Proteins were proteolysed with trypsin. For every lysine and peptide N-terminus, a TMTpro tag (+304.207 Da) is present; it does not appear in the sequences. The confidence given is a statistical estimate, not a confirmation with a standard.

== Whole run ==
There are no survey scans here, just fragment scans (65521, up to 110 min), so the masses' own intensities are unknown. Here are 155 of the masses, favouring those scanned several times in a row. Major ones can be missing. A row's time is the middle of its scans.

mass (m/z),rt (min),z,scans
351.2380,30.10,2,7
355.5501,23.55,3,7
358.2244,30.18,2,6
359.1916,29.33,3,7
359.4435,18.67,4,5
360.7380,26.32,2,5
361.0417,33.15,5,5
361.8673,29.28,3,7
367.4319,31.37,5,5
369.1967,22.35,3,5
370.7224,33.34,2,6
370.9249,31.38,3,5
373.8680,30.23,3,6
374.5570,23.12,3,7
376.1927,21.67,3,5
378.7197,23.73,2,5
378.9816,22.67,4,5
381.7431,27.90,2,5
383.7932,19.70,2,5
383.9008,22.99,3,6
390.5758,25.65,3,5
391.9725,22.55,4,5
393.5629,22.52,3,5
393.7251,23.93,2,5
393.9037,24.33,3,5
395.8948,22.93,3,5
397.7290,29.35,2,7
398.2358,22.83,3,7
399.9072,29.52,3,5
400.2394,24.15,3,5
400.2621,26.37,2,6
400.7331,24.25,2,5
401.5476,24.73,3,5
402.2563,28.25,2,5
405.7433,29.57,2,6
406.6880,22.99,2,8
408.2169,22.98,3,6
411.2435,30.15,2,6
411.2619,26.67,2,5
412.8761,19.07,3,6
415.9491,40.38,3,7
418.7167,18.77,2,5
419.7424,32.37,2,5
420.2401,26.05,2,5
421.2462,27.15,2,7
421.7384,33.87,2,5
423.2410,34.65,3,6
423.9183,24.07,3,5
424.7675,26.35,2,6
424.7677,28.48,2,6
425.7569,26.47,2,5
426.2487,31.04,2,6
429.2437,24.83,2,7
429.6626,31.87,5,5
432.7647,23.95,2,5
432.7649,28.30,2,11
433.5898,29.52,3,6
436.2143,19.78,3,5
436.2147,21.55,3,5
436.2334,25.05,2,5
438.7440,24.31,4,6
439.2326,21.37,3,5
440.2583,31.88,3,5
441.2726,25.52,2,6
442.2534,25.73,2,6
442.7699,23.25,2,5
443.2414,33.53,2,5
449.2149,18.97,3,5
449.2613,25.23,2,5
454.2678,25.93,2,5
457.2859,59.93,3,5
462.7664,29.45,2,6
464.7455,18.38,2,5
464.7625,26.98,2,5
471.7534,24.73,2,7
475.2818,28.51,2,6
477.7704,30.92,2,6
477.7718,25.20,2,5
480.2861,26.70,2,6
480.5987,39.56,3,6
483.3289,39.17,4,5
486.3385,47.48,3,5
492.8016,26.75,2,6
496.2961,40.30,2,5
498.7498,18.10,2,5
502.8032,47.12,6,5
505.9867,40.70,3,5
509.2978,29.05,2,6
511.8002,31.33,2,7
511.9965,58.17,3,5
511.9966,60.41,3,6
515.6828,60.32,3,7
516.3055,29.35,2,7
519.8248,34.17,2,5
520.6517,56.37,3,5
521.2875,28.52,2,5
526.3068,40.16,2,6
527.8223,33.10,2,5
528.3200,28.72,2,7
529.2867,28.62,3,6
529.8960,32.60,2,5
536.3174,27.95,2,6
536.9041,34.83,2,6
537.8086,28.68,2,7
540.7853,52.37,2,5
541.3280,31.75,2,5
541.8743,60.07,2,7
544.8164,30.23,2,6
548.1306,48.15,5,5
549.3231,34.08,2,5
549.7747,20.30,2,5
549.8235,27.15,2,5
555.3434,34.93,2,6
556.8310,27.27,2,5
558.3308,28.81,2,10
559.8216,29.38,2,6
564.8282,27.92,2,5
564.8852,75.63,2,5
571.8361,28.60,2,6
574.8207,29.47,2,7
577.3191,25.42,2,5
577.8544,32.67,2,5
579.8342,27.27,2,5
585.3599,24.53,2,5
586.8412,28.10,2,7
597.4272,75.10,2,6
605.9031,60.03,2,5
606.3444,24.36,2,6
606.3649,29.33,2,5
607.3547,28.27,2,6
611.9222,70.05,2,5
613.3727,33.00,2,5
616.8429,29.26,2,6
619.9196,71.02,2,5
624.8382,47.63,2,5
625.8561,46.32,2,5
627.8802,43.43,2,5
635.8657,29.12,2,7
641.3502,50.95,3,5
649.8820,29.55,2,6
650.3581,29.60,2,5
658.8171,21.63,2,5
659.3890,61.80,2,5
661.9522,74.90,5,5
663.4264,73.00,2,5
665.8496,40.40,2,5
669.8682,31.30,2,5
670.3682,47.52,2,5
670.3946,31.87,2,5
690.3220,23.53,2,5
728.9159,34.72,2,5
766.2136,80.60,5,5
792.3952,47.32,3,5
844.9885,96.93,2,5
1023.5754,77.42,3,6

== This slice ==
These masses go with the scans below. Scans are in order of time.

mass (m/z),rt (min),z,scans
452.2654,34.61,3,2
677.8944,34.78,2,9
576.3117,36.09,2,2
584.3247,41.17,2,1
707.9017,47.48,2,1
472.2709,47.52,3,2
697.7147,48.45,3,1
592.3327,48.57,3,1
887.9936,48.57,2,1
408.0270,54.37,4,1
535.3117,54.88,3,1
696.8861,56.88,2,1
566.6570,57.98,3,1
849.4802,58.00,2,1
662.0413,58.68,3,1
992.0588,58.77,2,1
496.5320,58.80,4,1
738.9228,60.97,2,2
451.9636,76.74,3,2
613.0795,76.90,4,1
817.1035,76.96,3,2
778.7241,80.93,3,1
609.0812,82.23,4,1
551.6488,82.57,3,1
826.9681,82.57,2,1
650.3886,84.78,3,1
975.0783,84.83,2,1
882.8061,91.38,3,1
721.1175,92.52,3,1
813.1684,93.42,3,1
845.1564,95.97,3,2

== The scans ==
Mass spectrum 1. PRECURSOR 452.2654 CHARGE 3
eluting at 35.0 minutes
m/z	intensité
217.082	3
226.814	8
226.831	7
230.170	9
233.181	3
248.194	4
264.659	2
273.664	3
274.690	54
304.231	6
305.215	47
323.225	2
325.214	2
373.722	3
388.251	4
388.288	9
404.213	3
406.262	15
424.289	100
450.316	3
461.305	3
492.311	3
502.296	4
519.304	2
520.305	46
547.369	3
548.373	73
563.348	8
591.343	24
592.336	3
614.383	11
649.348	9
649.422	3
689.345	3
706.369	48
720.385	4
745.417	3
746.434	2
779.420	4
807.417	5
Proposed sequence: TNADTPK
Probability: 95%
Peak annotations: 217.082 internal DT; 274.690 y2(2+); 305.215 cleaved tag; 325.214 y3(2+); 373.722 y4-18(2+); 406.262 b1; 492.311 a2; 502.296 b2-18; 520.305 b2; 548.373 y2; 563.348 a3; 591.343 b3; 649.422 y3; 689.345 b4-17; 706.369 b4; 746.434 y4-18; 779.420 a5; 807.417 b5

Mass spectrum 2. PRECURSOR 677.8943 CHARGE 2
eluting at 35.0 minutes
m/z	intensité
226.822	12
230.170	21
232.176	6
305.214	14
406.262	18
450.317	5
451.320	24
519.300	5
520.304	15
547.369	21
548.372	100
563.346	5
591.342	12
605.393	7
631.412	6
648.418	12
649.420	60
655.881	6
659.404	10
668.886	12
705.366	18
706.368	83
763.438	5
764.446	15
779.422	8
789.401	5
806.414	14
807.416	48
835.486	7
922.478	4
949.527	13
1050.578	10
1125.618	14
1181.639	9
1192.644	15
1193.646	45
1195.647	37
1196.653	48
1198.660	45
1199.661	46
Same neutral mass as scan 1, at another charge and at about the same time. The peaks in common include scan 1's b1, b2, b3, b4, b5, y2 and y3.
Proposed sequence: TNADTPK
Probability: 99%
Peak annotations: 305.214 cleaved tag; 406.262 b1; 451.320 y1; 520.304 b2; 548.372 y2; 563.346 a3; 591.342 b3; 631.412 y3-18; 649.420 y3; 668.886 p-18(2+); 706.368 b4; 764.446 y4; 779.422 a5; 789.401 b5-18; 807.416 b5; 835.486 y5; 949.527 y6

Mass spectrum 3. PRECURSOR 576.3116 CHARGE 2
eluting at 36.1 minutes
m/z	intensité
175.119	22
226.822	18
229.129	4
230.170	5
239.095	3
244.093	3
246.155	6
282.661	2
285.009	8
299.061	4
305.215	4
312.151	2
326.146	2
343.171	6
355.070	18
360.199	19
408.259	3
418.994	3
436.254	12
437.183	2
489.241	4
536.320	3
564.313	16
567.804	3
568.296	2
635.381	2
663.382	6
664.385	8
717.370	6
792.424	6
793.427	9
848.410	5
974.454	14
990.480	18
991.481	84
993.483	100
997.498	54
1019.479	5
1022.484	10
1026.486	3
Proposed sequence: MQVENAR
Probability: 99%
Peak annotations: 175.119 y1; 229.129 y2-17; 246.155 y2; 305.215 cleaved tag; 343.171 y3-17; 360.199 y3; 408.259 a1; 436.254 b1; 489.241 y4; 536.320 a2; 564.313 b2; 635.381 a3; 663.382 b3; 792.424 b4

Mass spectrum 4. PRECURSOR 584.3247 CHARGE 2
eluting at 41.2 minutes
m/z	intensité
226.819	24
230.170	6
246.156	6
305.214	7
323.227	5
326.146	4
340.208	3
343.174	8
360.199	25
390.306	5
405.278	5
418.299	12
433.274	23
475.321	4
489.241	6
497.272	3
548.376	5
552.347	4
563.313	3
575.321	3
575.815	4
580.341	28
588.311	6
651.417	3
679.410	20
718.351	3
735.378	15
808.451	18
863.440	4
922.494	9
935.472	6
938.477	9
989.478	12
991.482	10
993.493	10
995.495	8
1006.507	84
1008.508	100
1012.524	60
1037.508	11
Proposed sequence: QFVENAR
Probability: 99%
Peak annotations: 246.156 y2; 305.214 cleaved tag; 343.174 y3-17; 360.199 y3; 405.278 a1; 433.274 b1; 489.241 y4; 552.347 a2; 563.313 b2-17; 575.321 p-18(2+); 575.815 p-17(2+); 580.341 b2; 588.311 y5; 651.417 a3; 679.410 b3; 718.351 y6-17; 735.378 y6; 808.451 b4; 922.494 b5

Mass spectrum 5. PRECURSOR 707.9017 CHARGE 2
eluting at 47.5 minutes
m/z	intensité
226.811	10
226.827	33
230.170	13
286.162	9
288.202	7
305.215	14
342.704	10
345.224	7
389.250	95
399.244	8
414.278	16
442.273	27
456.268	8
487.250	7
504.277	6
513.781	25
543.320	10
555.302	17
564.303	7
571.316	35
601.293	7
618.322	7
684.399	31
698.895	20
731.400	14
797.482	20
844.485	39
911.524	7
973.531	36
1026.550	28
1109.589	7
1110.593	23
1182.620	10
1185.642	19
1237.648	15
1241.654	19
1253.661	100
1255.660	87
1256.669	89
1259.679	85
Proposed sequence: HELINDTIR
Probability: 99%
Peak annotations: 288.202 y2; 305.215 cleaved tag; 389.250 y3; 399.244 b4(2+); 414.278 a1; 442.273 b1; 456.268 b5(2+); 487.250 y4-17; 504.277 y4; 513.781 b6(2+); 543.320 a2; 555.302 b7-18(2+); 564.303 b7(2+); 571.316 b2; 601.293 y5-17; 618.322 y5; 684.399 b3; 698.895 p-18(2+); 731.400 y6; 797.482 b4; 844.485 y7; 911.524 b5; 973.531 y8; 1026.550 b6; 1109.589 b7-18

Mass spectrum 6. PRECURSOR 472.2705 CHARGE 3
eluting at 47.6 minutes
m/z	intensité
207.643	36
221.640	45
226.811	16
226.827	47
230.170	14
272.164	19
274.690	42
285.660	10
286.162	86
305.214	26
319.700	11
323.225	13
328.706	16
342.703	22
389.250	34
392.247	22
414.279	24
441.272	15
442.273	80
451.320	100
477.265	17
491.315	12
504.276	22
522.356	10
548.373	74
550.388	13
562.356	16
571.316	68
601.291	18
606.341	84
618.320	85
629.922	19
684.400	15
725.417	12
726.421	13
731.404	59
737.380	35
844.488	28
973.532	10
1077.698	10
The same neutral mass as scan 5, in a different charge state and at about the same time. The peaks in common include that scan's b2, b3, y3, y4, y5, y6, y7 and y8.
Proposed sequence: HELINDTIR
Probability: 99%
Peak annotations: 221.640 b1(2+); 286.162 b2(2+); 305.214 cleaved tag; 342.703 b3(2+); 389.250 y3; 414.279 a1; 442.273 b1; 504.276 y4; 571.316 b2; 601.291 y5-17; 618.320 y5; 684.400 b3; 731.404 y6; 844.488 y7; 973.532 y8

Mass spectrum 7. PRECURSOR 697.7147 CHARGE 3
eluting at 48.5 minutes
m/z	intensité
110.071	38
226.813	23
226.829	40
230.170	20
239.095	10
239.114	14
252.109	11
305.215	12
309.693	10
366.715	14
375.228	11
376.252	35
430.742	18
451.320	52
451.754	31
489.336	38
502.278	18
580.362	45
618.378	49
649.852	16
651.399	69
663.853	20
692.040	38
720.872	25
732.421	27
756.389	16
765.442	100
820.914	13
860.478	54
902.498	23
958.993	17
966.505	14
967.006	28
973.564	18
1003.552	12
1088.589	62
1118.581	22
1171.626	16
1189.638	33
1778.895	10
Proposed sequence: ALENQIDTHNAEK
Probability: 99%
Peak annotations: 110.071 immonium H; 239.114 internal TH; 252.109 internal HN; 305.215 cleaved tag; 376.252 b1; 451.320 y1; 451.754 y5(2+); 489.336 b2; 502.278 y6(2+); 580.362 y2; 618.378 b3; 651.399 y3; 663.853 b9(2+); 692.040 p-17(3+); 720.872 b10(2+); 732.421 b4; 756.389 b11(2+); 765.442 y4; 820.914 b12(2+); 860.478 b5; 902.498 y5; 973.564 b6; 1003.552 y6; 1088.589 b7; 1118.581 y7; 1171.626 b8-18; 1189.638 b8

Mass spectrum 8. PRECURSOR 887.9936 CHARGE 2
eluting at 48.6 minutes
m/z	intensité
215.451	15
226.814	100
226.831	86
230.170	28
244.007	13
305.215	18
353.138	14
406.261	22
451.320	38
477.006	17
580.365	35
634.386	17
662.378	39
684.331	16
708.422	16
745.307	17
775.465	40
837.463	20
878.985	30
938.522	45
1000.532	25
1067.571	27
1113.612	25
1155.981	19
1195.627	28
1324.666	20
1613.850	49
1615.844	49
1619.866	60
Proposed sequence: TQQLYEQEK
Probability: 99%
Peak annotations: 305.215 cleaved tag; 406.261 b1; 451.320 y1; 580.365 y2; 634.386 a3; 662.378 b3; 708.422 y3; 775.465 b4; 837.463 y4; 878.985 p-18(2+); 938.522 b5; 1000.532 y5; 1067.571 b6; 1113.612 y6; 1195.627 b7; 1324.666 b8

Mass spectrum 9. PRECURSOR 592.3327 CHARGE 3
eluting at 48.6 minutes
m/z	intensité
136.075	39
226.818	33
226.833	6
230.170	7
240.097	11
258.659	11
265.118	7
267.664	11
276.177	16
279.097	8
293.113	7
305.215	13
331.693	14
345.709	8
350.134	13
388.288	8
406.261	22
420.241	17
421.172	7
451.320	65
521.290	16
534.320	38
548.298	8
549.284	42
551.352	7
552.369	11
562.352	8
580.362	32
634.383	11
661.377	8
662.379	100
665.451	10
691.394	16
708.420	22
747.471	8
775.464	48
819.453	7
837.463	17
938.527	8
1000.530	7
The same neutral mass as scan 8, at another charge and at about the same time. Shared peaks include that scan's b3, b4, b5, y1, y2, y3, y4 and y5.
Proposed sequence: TQQLYEQEK
Probability: 99%
Peak annotations: 136.075 immonium Y; 265.118 internal YE-28; 293.113 internal YE; 305.215 cleaved tag; 345.709 y3-18(2+); 406.261 b1; 421.172 internal YEQ; 451.320 y1; 534.320 b2; 548.298 y6-18(2+); 562.352 y2-18; 580.362 y2; 634.383 a3; 662.379 b3; 691.394 y3-17; 708.420 y3; 747.471 a4; 775.464 b4; 819.453 y4-18; 837.463 y4; 938.527 b5; 1000.530 y5

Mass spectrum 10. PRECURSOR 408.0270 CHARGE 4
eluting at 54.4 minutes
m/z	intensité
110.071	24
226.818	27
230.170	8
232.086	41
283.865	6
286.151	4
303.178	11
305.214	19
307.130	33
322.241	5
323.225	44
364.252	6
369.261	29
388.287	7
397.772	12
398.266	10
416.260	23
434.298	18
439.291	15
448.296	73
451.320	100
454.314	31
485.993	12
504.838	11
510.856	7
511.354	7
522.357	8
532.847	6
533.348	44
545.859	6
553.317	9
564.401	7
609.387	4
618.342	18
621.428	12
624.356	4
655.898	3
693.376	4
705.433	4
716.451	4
Proposed sequence: KGTIGLK
Probability: 99%
Peak annotations: 305.214 cleaved tag; 369.261 b1(2+); 397.772 b2(2+); 439.291 b3-18(2+); 448.296 b3(2+); 451.320 y1; 504.838 b4(2+); 533.348 b5(2+); 564.401 y2; 621.428 y3

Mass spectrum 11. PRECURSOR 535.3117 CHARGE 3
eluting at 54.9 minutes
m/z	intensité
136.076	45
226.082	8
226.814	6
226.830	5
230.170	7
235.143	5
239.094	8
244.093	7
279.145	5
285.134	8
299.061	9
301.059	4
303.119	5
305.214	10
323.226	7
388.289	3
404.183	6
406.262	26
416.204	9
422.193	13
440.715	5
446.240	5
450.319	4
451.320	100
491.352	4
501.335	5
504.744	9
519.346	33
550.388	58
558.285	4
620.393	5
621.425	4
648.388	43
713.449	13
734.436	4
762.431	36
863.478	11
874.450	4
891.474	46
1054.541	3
Proposed sequence: TIENEYVK
Probability: 99%
Peak annotations: 136.076 immonium Y; 226.082 internal EN-18; 244.093 internal EN; 305.214 cleaved tag; 406.262 b1; 451.320 y1; 491.352 a2; 501.335 b2-18; 519.346 b2; 550.388 y2; 620.393 a3; 648.388 b3; 713.449 y3; 734.436 a4; 762.431 b4; 863.478 a5; 874.450 b5-17; 891.474 b5; 1054.541 b6

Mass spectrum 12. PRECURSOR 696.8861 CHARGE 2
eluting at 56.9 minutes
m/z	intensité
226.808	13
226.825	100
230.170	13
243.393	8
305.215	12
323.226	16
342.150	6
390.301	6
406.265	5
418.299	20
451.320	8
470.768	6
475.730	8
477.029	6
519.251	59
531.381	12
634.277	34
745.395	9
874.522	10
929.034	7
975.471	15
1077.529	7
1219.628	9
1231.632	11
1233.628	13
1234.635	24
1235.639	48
Proposed sequence: IIIDDSGAER
Probability: 80%
Peak annotations: 305.215 cleaved tag; 390.301 a1; 418.299 b1; 519.251 y5; 531.381 b2; 634.277 y6; 874.522 b5; 975.471 y9

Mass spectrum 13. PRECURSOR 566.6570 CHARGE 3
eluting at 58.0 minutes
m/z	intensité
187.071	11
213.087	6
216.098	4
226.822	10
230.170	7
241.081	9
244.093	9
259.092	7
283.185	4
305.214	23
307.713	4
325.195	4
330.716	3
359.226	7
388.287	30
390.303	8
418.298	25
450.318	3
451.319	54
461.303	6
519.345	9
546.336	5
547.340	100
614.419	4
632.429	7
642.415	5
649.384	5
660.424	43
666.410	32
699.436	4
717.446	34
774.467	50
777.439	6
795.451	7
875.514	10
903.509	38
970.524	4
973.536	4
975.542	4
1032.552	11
Proposed sequence: LEIGGEETNK
Probability: 99%
Peak annotations: 187.071 internal GE; 216.098 internal TN; 241.081 internal EE-18; 244.093 internal GGE; 259.092 internal EE; 283.185 y2(2+); 305.214 cleaved tag; 325.195 y3-17(2+); 390.303 a1; 418.298 b1; 451.319 y1; 519.345 a2; 547.340 b2; 632.429 a3; 642.415 b3-18; 649.384 y3-17; 660.424 b3; 666.410 y3; 699.436 b4-18; 717.446 b4; 774.467 b5; 777.439 y4-18; 795.451 y4; 875.514 a6; 903.509 b6; 1032.552 b7

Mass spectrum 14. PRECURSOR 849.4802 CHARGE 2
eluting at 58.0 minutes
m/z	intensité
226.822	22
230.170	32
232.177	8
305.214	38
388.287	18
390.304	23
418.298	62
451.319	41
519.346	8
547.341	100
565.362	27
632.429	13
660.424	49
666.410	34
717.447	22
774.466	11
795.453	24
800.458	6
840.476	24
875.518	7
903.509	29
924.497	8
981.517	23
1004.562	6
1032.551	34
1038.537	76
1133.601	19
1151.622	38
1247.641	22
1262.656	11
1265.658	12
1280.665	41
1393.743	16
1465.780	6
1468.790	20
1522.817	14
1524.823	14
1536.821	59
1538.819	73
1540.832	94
Same neutral mass as scan 13, at another charge and at about the same time. The peaks in common include scan 13's b3, b4, b5, b6, b7, y1, y3 and y4.
Proposed sequence: LEIGGEETNK
Probability: 99%
Peak annotations: 305.214 cleaved tag; 390.304 a1; 418.298 b1; 451.319 y1; 519.346 a2; 547.341 b2; 565.362 y2; 632.429 a3; 660.424 b3; 666.410 y3; 717.447 b4; 774.466 b5; 795.453 y4; 840.476 p-18(2+); 875.518 a6; 903.509 b6; 924.497 y5; 981.517 y6; 1004.562 a7; 1032.551 b7; 1038.537 y7; 1133.601 b8; 1151.622 y8; 1247.641 b9; 1262.656 y9-18; 1280.665 y9

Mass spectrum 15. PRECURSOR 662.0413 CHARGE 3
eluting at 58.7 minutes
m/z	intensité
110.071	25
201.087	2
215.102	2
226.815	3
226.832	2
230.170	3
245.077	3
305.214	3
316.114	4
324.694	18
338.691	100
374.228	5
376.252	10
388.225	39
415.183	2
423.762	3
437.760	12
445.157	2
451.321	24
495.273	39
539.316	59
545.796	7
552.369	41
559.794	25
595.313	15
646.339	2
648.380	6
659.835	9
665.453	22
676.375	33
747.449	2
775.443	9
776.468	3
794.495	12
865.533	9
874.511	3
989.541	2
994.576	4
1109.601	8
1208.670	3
Proposed sequence: AYHVVDEAELTK at M+1
Probability: 99%
Peak annotations: 110.071 immonium H; 201.087 internal EA; 215.102 internal VD; 245.077 internal DE; 305.214 cleaved tag; 316.114 internal DEA; 338.691 b3(2+); 376.252 b1; 388.225 b4(2+); 415.183 internal VDEA; 437.760 b5(2+); 445.157 internal DEAE; 451.321 y1; 495.273 b6(2+); 539.316 b2; 552.369 y2; 559.794 b7(2+); 595.313 b8(2+); 648.380 a3; 659.835 b9(2+); 665.453 y3; 676.375 b3; 747.449 a4; 775.443 b4; 794.495 y4; 865.533 y5; 874.511 b5; 989.541 b6; 994.576 y6; 1109.601 y7; 1208.670 y8

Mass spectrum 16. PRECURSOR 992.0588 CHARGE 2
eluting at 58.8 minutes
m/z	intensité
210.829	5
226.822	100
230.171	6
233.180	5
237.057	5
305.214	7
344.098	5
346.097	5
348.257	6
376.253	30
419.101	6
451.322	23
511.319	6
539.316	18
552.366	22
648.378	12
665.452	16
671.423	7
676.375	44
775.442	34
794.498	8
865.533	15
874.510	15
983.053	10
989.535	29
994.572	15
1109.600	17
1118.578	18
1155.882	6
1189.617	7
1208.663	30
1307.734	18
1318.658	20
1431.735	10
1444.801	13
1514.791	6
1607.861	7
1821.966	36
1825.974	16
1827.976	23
Proposed sequence: AYHVVDEAELTK
Probability: 99%
Peak annotations: 305.214 cleaved tag; 348.257 a1; 376.253 b1; 451.322 y1; 511.319 a2; 539.316 b2; 552.366 y2; 648.378 a3; 665.452 y3; 676.375 b3; 775.442 b4; 794.498 y4; 865.533 y5; 874.510 b5; 983.053 p-18(2+); 989.535 b6; 994.572 y6; 1109.600 y7; 1118.578 b7; 1189.617 b8; 1208.663 y8; 1307.734 y9; 1318.658 b9; 1431.735 b10; 1444.801 y10; 1514.791 b11-18; 1607.861 y11

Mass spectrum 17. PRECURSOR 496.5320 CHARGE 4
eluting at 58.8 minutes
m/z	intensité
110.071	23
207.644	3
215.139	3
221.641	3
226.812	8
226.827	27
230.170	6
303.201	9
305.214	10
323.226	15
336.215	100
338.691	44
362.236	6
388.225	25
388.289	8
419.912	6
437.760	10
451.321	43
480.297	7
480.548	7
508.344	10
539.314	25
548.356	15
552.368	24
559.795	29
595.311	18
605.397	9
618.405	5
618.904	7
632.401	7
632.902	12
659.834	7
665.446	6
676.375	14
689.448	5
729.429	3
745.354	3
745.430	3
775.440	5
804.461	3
The same neutral mass as scan 16, in a different charge state and at about the same time. Recurring here: that scan's b2, b3, b4, y1, y2 and y3.
Proposed sequence: AYHVVDEAELTK
Probability: 99%
Peak annotations: 110.071 immonium H; 215.139 internal LT; 305.214 cleaved tag; 338.691 b3(2+); 388.225 b4(2+); 437.760 b5(2+); 451.321 y1; 539.314 b2; 552.368 y2; 559.795 b7(2+); 595.311 b8(2+); 659.834 b9(2+); 665.446 y3; 676.375 b3; 775.440 b4

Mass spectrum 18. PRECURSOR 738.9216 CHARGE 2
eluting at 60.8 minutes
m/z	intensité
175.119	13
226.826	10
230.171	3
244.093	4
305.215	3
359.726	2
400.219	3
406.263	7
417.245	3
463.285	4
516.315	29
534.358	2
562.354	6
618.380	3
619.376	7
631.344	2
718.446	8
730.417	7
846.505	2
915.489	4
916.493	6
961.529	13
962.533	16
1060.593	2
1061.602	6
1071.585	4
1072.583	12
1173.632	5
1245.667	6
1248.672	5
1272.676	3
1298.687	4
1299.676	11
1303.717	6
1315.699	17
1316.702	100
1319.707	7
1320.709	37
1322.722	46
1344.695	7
Proposed sequence: TGVGVQDVLER
Probability: 99%
Peak annotations: 175.119 y1; 305.215 cleaved tag; 400.219 y3-17; 406.263 b1; 417.245 y3; 463.285 b2; 516.315 y4; 534.358 a3; 562.354 b3; 619.376 b4; 631.344 y5; 718.446 b5; 730.417 p-17(2+); 846.505 b6; 915.489 y8; 961.529 b7; 1060.593 b8; 1071.585 y10

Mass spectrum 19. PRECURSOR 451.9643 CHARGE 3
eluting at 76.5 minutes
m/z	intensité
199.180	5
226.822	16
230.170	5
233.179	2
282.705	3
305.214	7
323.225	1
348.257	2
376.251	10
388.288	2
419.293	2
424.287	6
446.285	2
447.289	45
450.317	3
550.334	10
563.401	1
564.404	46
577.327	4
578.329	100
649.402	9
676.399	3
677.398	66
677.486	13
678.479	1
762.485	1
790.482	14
Proposed sequence: AAMVLLK
Probability: 85%
Peak annotations: 282.705 y2(2+); 305.214 cleaved tag; 348.257 a1; 376.251 b1; 419.293 a2; 446.285 p-17(3+); 447.289 b2; 550.334 a3; 564.404 y2; 578.329 b3; 649.402 a4; 677.398 b4; 677.486 y3; 762.485 a5; 790.482 b5

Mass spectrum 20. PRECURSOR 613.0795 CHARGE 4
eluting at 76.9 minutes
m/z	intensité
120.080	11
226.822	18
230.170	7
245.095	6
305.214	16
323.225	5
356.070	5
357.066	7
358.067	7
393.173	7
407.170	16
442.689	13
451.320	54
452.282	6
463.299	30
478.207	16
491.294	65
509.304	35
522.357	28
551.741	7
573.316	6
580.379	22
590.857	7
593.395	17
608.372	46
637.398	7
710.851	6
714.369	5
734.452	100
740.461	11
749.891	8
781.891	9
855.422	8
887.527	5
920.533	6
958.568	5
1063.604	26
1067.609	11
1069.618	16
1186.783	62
Proposed sequence: FGVPM(ox)GYGGPHAAFFAAK
Probability: 99%
Peak annotations: 120.080 immonium F; 245.095 internal PM(ox); 305.214 cleaved tag; 451.320 y1; 452.282 b1; 491.294 b2-18; 509.304 b2; 522.357 y2; 580.379 a3; 593.395 y3; 608.372 b3; 710.851 b11(2+); 740.461 y4; 781.891 b13(2+); 855.422 b14(2+); 887.527 y5; 958.568 y6

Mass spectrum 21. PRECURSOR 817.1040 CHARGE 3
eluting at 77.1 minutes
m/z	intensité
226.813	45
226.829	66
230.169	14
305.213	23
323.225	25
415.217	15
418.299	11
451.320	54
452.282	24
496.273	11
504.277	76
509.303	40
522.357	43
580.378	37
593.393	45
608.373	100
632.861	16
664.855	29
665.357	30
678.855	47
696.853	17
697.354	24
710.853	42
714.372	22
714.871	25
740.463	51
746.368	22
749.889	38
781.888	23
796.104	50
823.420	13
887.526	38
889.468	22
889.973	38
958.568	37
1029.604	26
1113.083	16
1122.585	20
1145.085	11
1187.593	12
The same neutral mass as scan 20, in a different charge state and at about the same time. Shared peaks include scan 20's b11(2+), b13(2+), y1, y2, y3, y4, y5 and y6.
Proposed sequence: FGVPM(ox)GYGGPHAAFFAAK
Probability: 99%
Peak annotations: 305.213 cleaved tag; 451.320 y1; 452.282 b1; 509.303 b2; 522.357 y2; 580.378 a3; 593.393 y3; 608.373 b3; 710.853 b11(2+); 740.463 y4; 746.368 b12(2+); 781.888 b13(2+); 887.526 y5; 958.568 y6; 1029.604 y7; 1122.585 b9-64

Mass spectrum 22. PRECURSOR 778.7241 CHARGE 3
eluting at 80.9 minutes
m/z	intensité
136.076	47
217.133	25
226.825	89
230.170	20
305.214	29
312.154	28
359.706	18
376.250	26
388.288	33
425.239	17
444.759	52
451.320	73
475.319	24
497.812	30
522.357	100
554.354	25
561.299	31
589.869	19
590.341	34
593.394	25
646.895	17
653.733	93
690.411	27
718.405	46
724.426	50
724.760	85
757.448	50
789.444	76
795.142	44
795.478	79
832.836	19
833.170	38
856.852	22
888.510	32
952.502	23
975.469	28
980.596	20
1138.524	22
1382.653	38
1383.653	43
Proposed sequence: AVDQAYPFYGELDLESGR
Probability: 99%
Peak annotations: 136.076 immonium Y; 305.214 cleaved tag; 376.250 b1; 475.319 b2; 561.299 y5; 590.341 b3; 690.411 a4; 718.405 b4; 789.444 b5; 952.502 b6; 975.469 y9; 1138.524 y10; 1382.653 y12; 1383.653 y12 M+1

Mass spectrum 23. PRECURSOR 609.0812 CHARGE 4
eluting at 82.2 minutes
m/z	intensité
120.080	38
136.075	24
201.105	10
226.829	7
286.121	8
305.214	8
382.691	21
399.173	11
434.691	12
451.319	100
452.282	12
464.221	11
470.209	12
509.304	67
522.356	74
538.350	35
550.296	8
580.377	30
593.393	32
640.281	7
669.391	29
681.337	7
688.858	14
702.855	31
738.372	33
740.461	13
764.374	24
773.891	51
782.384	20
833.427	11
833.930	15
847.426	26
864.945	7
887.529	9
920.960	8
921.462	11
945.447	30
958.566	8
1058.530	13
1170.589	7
Compared with scan 20, this peptide measures about 15.99 Da lighter. Shared peaks include that scan's b1, b2, y1, y2, y3, y4, y5 and y6. Moved by the same mass, divided by the ion's charge: that scan's b11(2+) to 702.855, b13(2+) to 773.891, b14(2+) to 847.426.
Proposed sequence: FGVPMGYGGPHAAFFAAK
Probability: 99%
Peak annotations: 120.080 immonium F; 136.075 immonium Y; 286.121 internal PMG; 305.214 cleaved tag; 451.319 y1; 452.282 b1; 509.304 b2; 522.356 y2; 580.377 a3; 593.393 y3; 702.855 b11(2+); 738.372 b12(2+); 740.461 y4; 773.891 b13(2+); 847.426 b14(2+); 864.945 y14(2+); 887.529 y5; 920.960 b15(2+); 921.462 b15(2+) M+1; 958.566 y6; 1170.589 b9

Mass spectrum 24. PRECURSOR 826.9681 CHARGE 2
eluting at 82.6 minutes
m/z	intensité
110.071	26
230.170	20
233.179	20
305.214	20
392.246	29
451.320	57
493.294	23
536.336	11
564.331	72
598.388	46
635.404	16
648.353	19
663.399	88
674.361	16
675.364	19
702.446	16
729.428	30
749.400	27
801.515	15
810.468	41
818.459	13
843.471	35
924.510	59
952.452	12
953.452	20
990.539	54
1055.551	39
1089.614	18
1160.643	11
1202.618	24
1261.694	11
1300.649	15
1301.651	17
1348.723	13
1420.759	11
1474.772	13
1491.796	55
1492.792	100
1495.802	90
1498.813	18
Proposed sequence: STAVFNMFK
Probability: 99%
Peak annotations: 305.214 cleaved tag; 392.246 b1; 451.320 y1; 493.294 b2; 536.336 a3; 564.331 b3; 598.388 y2; 635.404 a4; 663.399 b4; 729.428 y3; 810.468 b5; 818.459 p-17(2+); 843.471 y4; 924.510 b6; 990.539 y5; 1055.551 b7; 1089.614 y6; 1160.643 y7; 1202.618 b8; 1261.694 y8
Another precursor seems to contribute: DLDTIANEPLHYDWEALR (3+), giving 648.353 b3; 674.361 y5; 749.400 b4; 952.452 y7

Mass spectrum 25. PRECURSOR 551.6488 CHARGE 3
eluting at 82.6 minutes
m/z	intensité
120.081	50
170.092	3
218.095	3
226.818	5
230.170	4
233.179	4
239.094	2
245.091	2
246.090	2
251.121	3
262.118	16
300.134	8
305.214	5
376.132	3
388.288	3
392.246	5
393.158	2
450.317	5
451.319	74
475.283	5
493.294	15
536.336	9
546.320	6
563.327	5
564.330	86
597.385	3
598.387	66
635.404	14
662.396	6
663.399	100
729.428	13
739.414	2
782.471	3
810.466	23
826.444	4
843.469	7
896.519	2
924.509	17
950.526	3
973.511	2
Same neutral mass as scan 24, at another charge and at about the same time. Recurring here: that scan's b3, b4, b5, b6, y1, y2, y3 and y4.
Proposed sequence: STAVFNMFK
Probability: 99%
Peak annotations: 120.081 immonium F; 218.095 internal NM-28; 246.090 internal NM; 262.118 internal FN; 305.214 cleaved tag; 392.246 b1; 393.158 internal FNM; 451.319 y1; 475.283 b2-18; 493.294 b2; 536.336 a3; 546.320 b3-18; 564.330 b3; 598.387 y2; 635.404 a4; 663.399 b4; 729.428 y3; 782.471 a5; 810.466 b5; 826.444 y4-17; 843.469 y4; 896.519 a6; 924.509 b6; 973.511 y5-17

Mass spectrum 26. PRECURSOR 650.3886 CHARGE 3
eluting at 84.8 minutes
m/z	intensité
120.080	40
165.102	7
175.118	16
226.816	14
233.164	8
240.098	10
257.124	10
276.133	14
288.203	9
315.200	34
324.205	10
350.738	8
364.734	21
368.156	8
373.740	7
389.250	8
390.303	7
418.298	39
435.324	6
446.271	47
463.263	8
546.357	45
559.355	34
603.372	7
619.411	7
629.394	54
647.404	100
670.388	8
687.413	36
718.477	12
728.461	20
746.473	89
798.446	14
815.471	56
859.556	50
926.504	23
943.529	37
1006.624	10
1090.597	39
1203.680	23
Proposed sequence: LQTVLFQQQLGTLR
Probability: 99%
Peak annotations: 120.080 immonium F; 175.118 y1; 257.124 internal QQ; 276.133 internal FQ; 288.203 y2; 389.250 y3; 390.303 a1; 418.298 b1; 446.271 y4; 463.263 y8-18(2+); 546.357 b2; 559.355 y5; 619.411 a3; 629.394 b3-18; 647.404 b3; 670.388 y6-17; 687.413 y6; 718.477 a4; 728.461 b4-18; 746.473 b4; 798.446 y7-17; 815.471 y7; 859.556 b5; 926.504 y8-17; 943.529 y8; 1006.624 b6; 1090.597 y9; 1203.680 y10

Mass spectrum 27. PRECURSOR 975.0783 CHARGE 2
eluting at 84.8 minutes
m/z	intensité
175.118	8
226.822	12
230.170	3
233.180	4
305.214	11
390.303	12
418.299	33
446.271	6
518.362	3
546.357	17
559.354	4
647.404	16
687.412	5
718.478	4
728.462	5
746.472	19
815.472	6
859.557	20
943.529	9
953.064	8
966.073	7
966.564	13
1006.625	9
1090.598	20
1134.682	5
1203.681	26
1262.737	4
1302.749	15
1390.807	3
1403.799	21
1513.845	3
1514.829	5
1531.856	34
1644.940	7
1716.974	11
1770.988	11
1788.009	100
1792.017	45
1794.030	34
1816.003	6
The same neutral mass as scan 26, in a different charge state and at about the same time. The peaks in common include that scan's y1, y4, y5, y6, y7, y8, y9 and y10.
Proposed sequence: LQTVLFQQQLGTLR
Probability: 99%
Peak annotations: 175.118 y1; 305.214 cleaved tag; 390.303 a1; 418.299 b1; 446.271 y4; 518.362 a2; 546.357 b2; 559.354 y5; 647.404 b3; 687.412 y6; 718.478 a4; 728.462 b4-18; 746.472 b4; 815.472 y7; 859.557 b5; 943.529 y8; 966.073 p-18(2+); 966.564 p-17(2+); 1006.625 b6; 1090.598 y9; 1134.682 b7; 1203.681 y10; 1262.737 b8; 1302.749 y11; 1390.807 b9; 1403.799 y12; 1513.845 y13-18; 1514.829 y13-17; 1531.856 y13

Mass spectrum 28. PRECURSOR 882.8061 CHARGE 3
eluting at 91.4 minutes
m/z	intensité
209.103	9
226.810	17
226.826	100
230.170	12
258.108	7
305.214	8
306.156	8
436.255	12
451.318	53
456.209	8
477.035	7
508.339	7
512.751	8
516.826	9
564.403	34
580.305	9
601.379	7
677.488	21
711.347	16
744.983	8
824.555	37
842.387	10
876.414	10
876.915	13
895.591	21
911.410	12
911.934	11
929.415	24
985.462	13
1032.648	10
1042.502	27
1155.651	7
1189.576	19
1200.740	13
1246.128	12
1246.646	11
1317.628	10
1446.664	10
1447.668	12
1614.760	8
Proposed sequence: MGSMMSLFQEPAHAFLIK
Probability: 99%
Peak annotations: 209.103 internal AH; 258.108 internal QE; 305.214 cleaved tag; 306.156 internal PAH; 436.255 b1; 451.318 y1; 516.826 y6(2+); 564.403 y2; 580.305 b3; 677.488 y3; 711.347 b4; 824.555 y4; 842.387 b5; 876.414 b13(2+); 876.915 b13(2+) M+1; 895.591 y5; 911.410 b6-18; 911.934 b14(2+); 929.415 b6; 985.462 b15(2+); 1032.648 y6; 1042.502 b7; 1189.576 b8; 1200.740 y8; 1317.628 b9; 1446.664 b10; 1447.668 b10 M+1; 1614.760 b12

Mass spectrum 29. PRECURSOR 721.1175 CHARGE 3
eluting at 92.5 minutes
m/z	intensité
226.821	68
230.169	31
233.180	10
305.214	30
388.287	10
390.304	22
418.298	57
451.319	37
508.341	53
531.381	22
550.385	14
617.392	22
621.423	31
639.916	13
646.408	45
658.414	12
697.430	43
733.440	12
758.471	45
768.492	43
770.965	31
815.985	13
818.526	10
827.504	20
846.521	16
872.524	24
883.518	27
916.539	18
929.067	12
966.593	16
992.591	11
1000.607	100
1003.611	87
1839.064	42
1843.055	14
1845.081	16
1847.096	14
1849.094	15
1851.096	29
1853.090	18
Proposed sequence: ILDSIKDFLGK
Probability: 99%
Peak annotations: 305.214 cleaved tag; 390.304 a1; 418.298 b1; 451.319 y1; 508.341 y2; 531.381 b2; 621.423 y3; 639.916 b6(2+); 646.408 b3; 658.414 y6(2+); 697.430 b7(2+); 733.440 b4; 758.471 y8(2+); 768.492 y4; 770.965 b8(2+); 815.985 y9(2+); 818.526 a5; 827.504 b9(2+); 846.521 b5; 872.524 y10(2+); 883.518 y5

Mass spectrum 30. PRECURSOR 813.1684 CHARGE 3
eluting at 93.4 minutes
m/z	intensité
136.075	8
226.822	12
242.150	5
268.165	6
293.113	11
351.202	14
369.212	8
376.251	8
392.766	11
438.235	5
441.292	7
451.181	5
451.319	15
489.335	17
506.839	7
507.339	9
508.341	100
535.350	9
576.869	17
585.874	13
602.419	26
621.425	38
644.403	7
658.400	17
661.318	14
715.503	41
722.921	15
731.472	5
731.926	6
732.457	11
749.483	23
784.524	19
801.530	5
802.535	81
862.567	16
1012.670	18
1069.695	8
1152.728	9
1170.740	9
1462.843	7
Proposed sequence: AILLSPLGTYEIIQLGK
Probability: 99%
Peak annotations: 136.075 immonium Y; 242.150 internal IQ; 268.165 internal PLG; 293.113 internal YE; 369.212 internal PLGT; 376.251 b1; 451.181 internal GTYE; 451.319 y1; 489.335 b2; 508.341 y2; 602.419 b3; 621.425 y3; 661.318 internal PLGTYE; 715.503 b4; 731.472 y4-18; 732.457 y4-17; 749.483 y4; 784.524 b5-18; 802.535 b5; 862.567 y5; 1012.670 b7; 1069.695 b8; 1152.728 b9-18; 1170.740 b9; 1462.843 b11

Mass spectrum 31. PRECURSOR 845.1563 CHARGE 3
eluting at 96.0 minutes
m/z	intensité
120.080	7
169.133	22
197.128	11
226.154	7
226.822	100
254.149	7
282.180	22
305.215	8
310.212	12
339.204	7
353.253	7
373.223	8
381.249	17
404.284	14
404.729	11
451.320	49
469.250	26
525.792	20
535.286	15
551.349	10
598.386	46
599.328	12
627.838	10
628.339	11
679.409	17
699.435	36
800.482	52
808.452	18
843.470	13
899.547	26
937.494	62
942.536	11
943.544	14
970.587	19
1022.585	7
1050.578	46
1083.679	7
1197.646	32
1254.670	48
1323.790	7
Proposed sequence: VFQEEIFGPVLAVTTFK
Probability: 99%
Peak annotations: 120.080 immonium F; 169.133 internal PV-28; 197.128 internal PV; 254.149 internal GPV; 305.215 cleaved tag; 310.212 internal PVL; 381.249 internal PVLA; 404.284 b1; 451.320 y1; 551.349 b2; 598.386 y2; 679.409 b3; 699.435 y3; 800.482 y4; 808.452 b4; 899.547 y5; 937.494 b5; 970.587 y6; 1022.585 a6; 1050.578 b6; 1083.679 y7; 1197.646 b7; 1254.670 b8

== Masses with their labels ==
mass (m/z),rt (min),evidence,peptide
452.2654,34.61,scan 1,TNADTPK
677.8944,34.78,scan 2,TNADTPK
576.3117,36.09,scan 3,MQVENAR
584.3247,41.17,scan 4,QFVENAR
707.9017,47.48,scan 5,HELINDTIR
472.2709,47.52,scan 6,HELINDTIR
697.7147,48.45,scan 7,ALENQIDTHNAEK
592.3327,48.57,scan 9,TQQLYEQEK
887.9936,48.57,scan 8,TQQLYEQEK
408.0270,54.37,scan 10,KGTIGLK
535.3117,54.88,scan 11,TIENEYVK
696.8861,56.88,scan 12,IIIDDSGAER (uncertain)
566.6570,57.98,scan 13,LEIGGEETNK
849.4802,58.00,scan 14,LEIGGEETNK
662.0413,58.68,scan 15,AYHVVDEAELTK at M+1
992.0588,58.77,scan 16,AYHVVDEAELTK
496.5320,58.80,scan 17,AYHVVDEAELTK
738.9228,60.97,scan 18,TGVGVQDVLER
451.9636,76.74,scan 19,AAMVLLK
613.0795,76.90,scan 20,FGVPM(ox)GYGGPHAAFFAAK
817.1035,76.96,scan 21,FGVPM(ox)GYGGPHAAFFAAK
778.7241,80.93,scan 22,AVDQAYPFYGELDLESGR
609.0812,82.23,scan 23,FGVPMGYGGPHAAFFAAK
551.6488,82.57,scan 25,STAVFNMFK
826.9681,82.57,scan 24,STAVFNMFK
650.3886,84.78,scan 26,LQTVLFQQQLGTLR
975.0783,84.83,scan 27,LQTVLFQQQLGTLR
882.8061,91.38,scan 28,MGSMMSLFQEPAHAFLIK
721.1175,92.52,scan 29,ILDSIKDFLGK
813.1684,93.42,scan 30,AILLSPLGTYEIIQLGK
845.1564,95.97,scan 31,VFQEEIFGPVLAVTTFK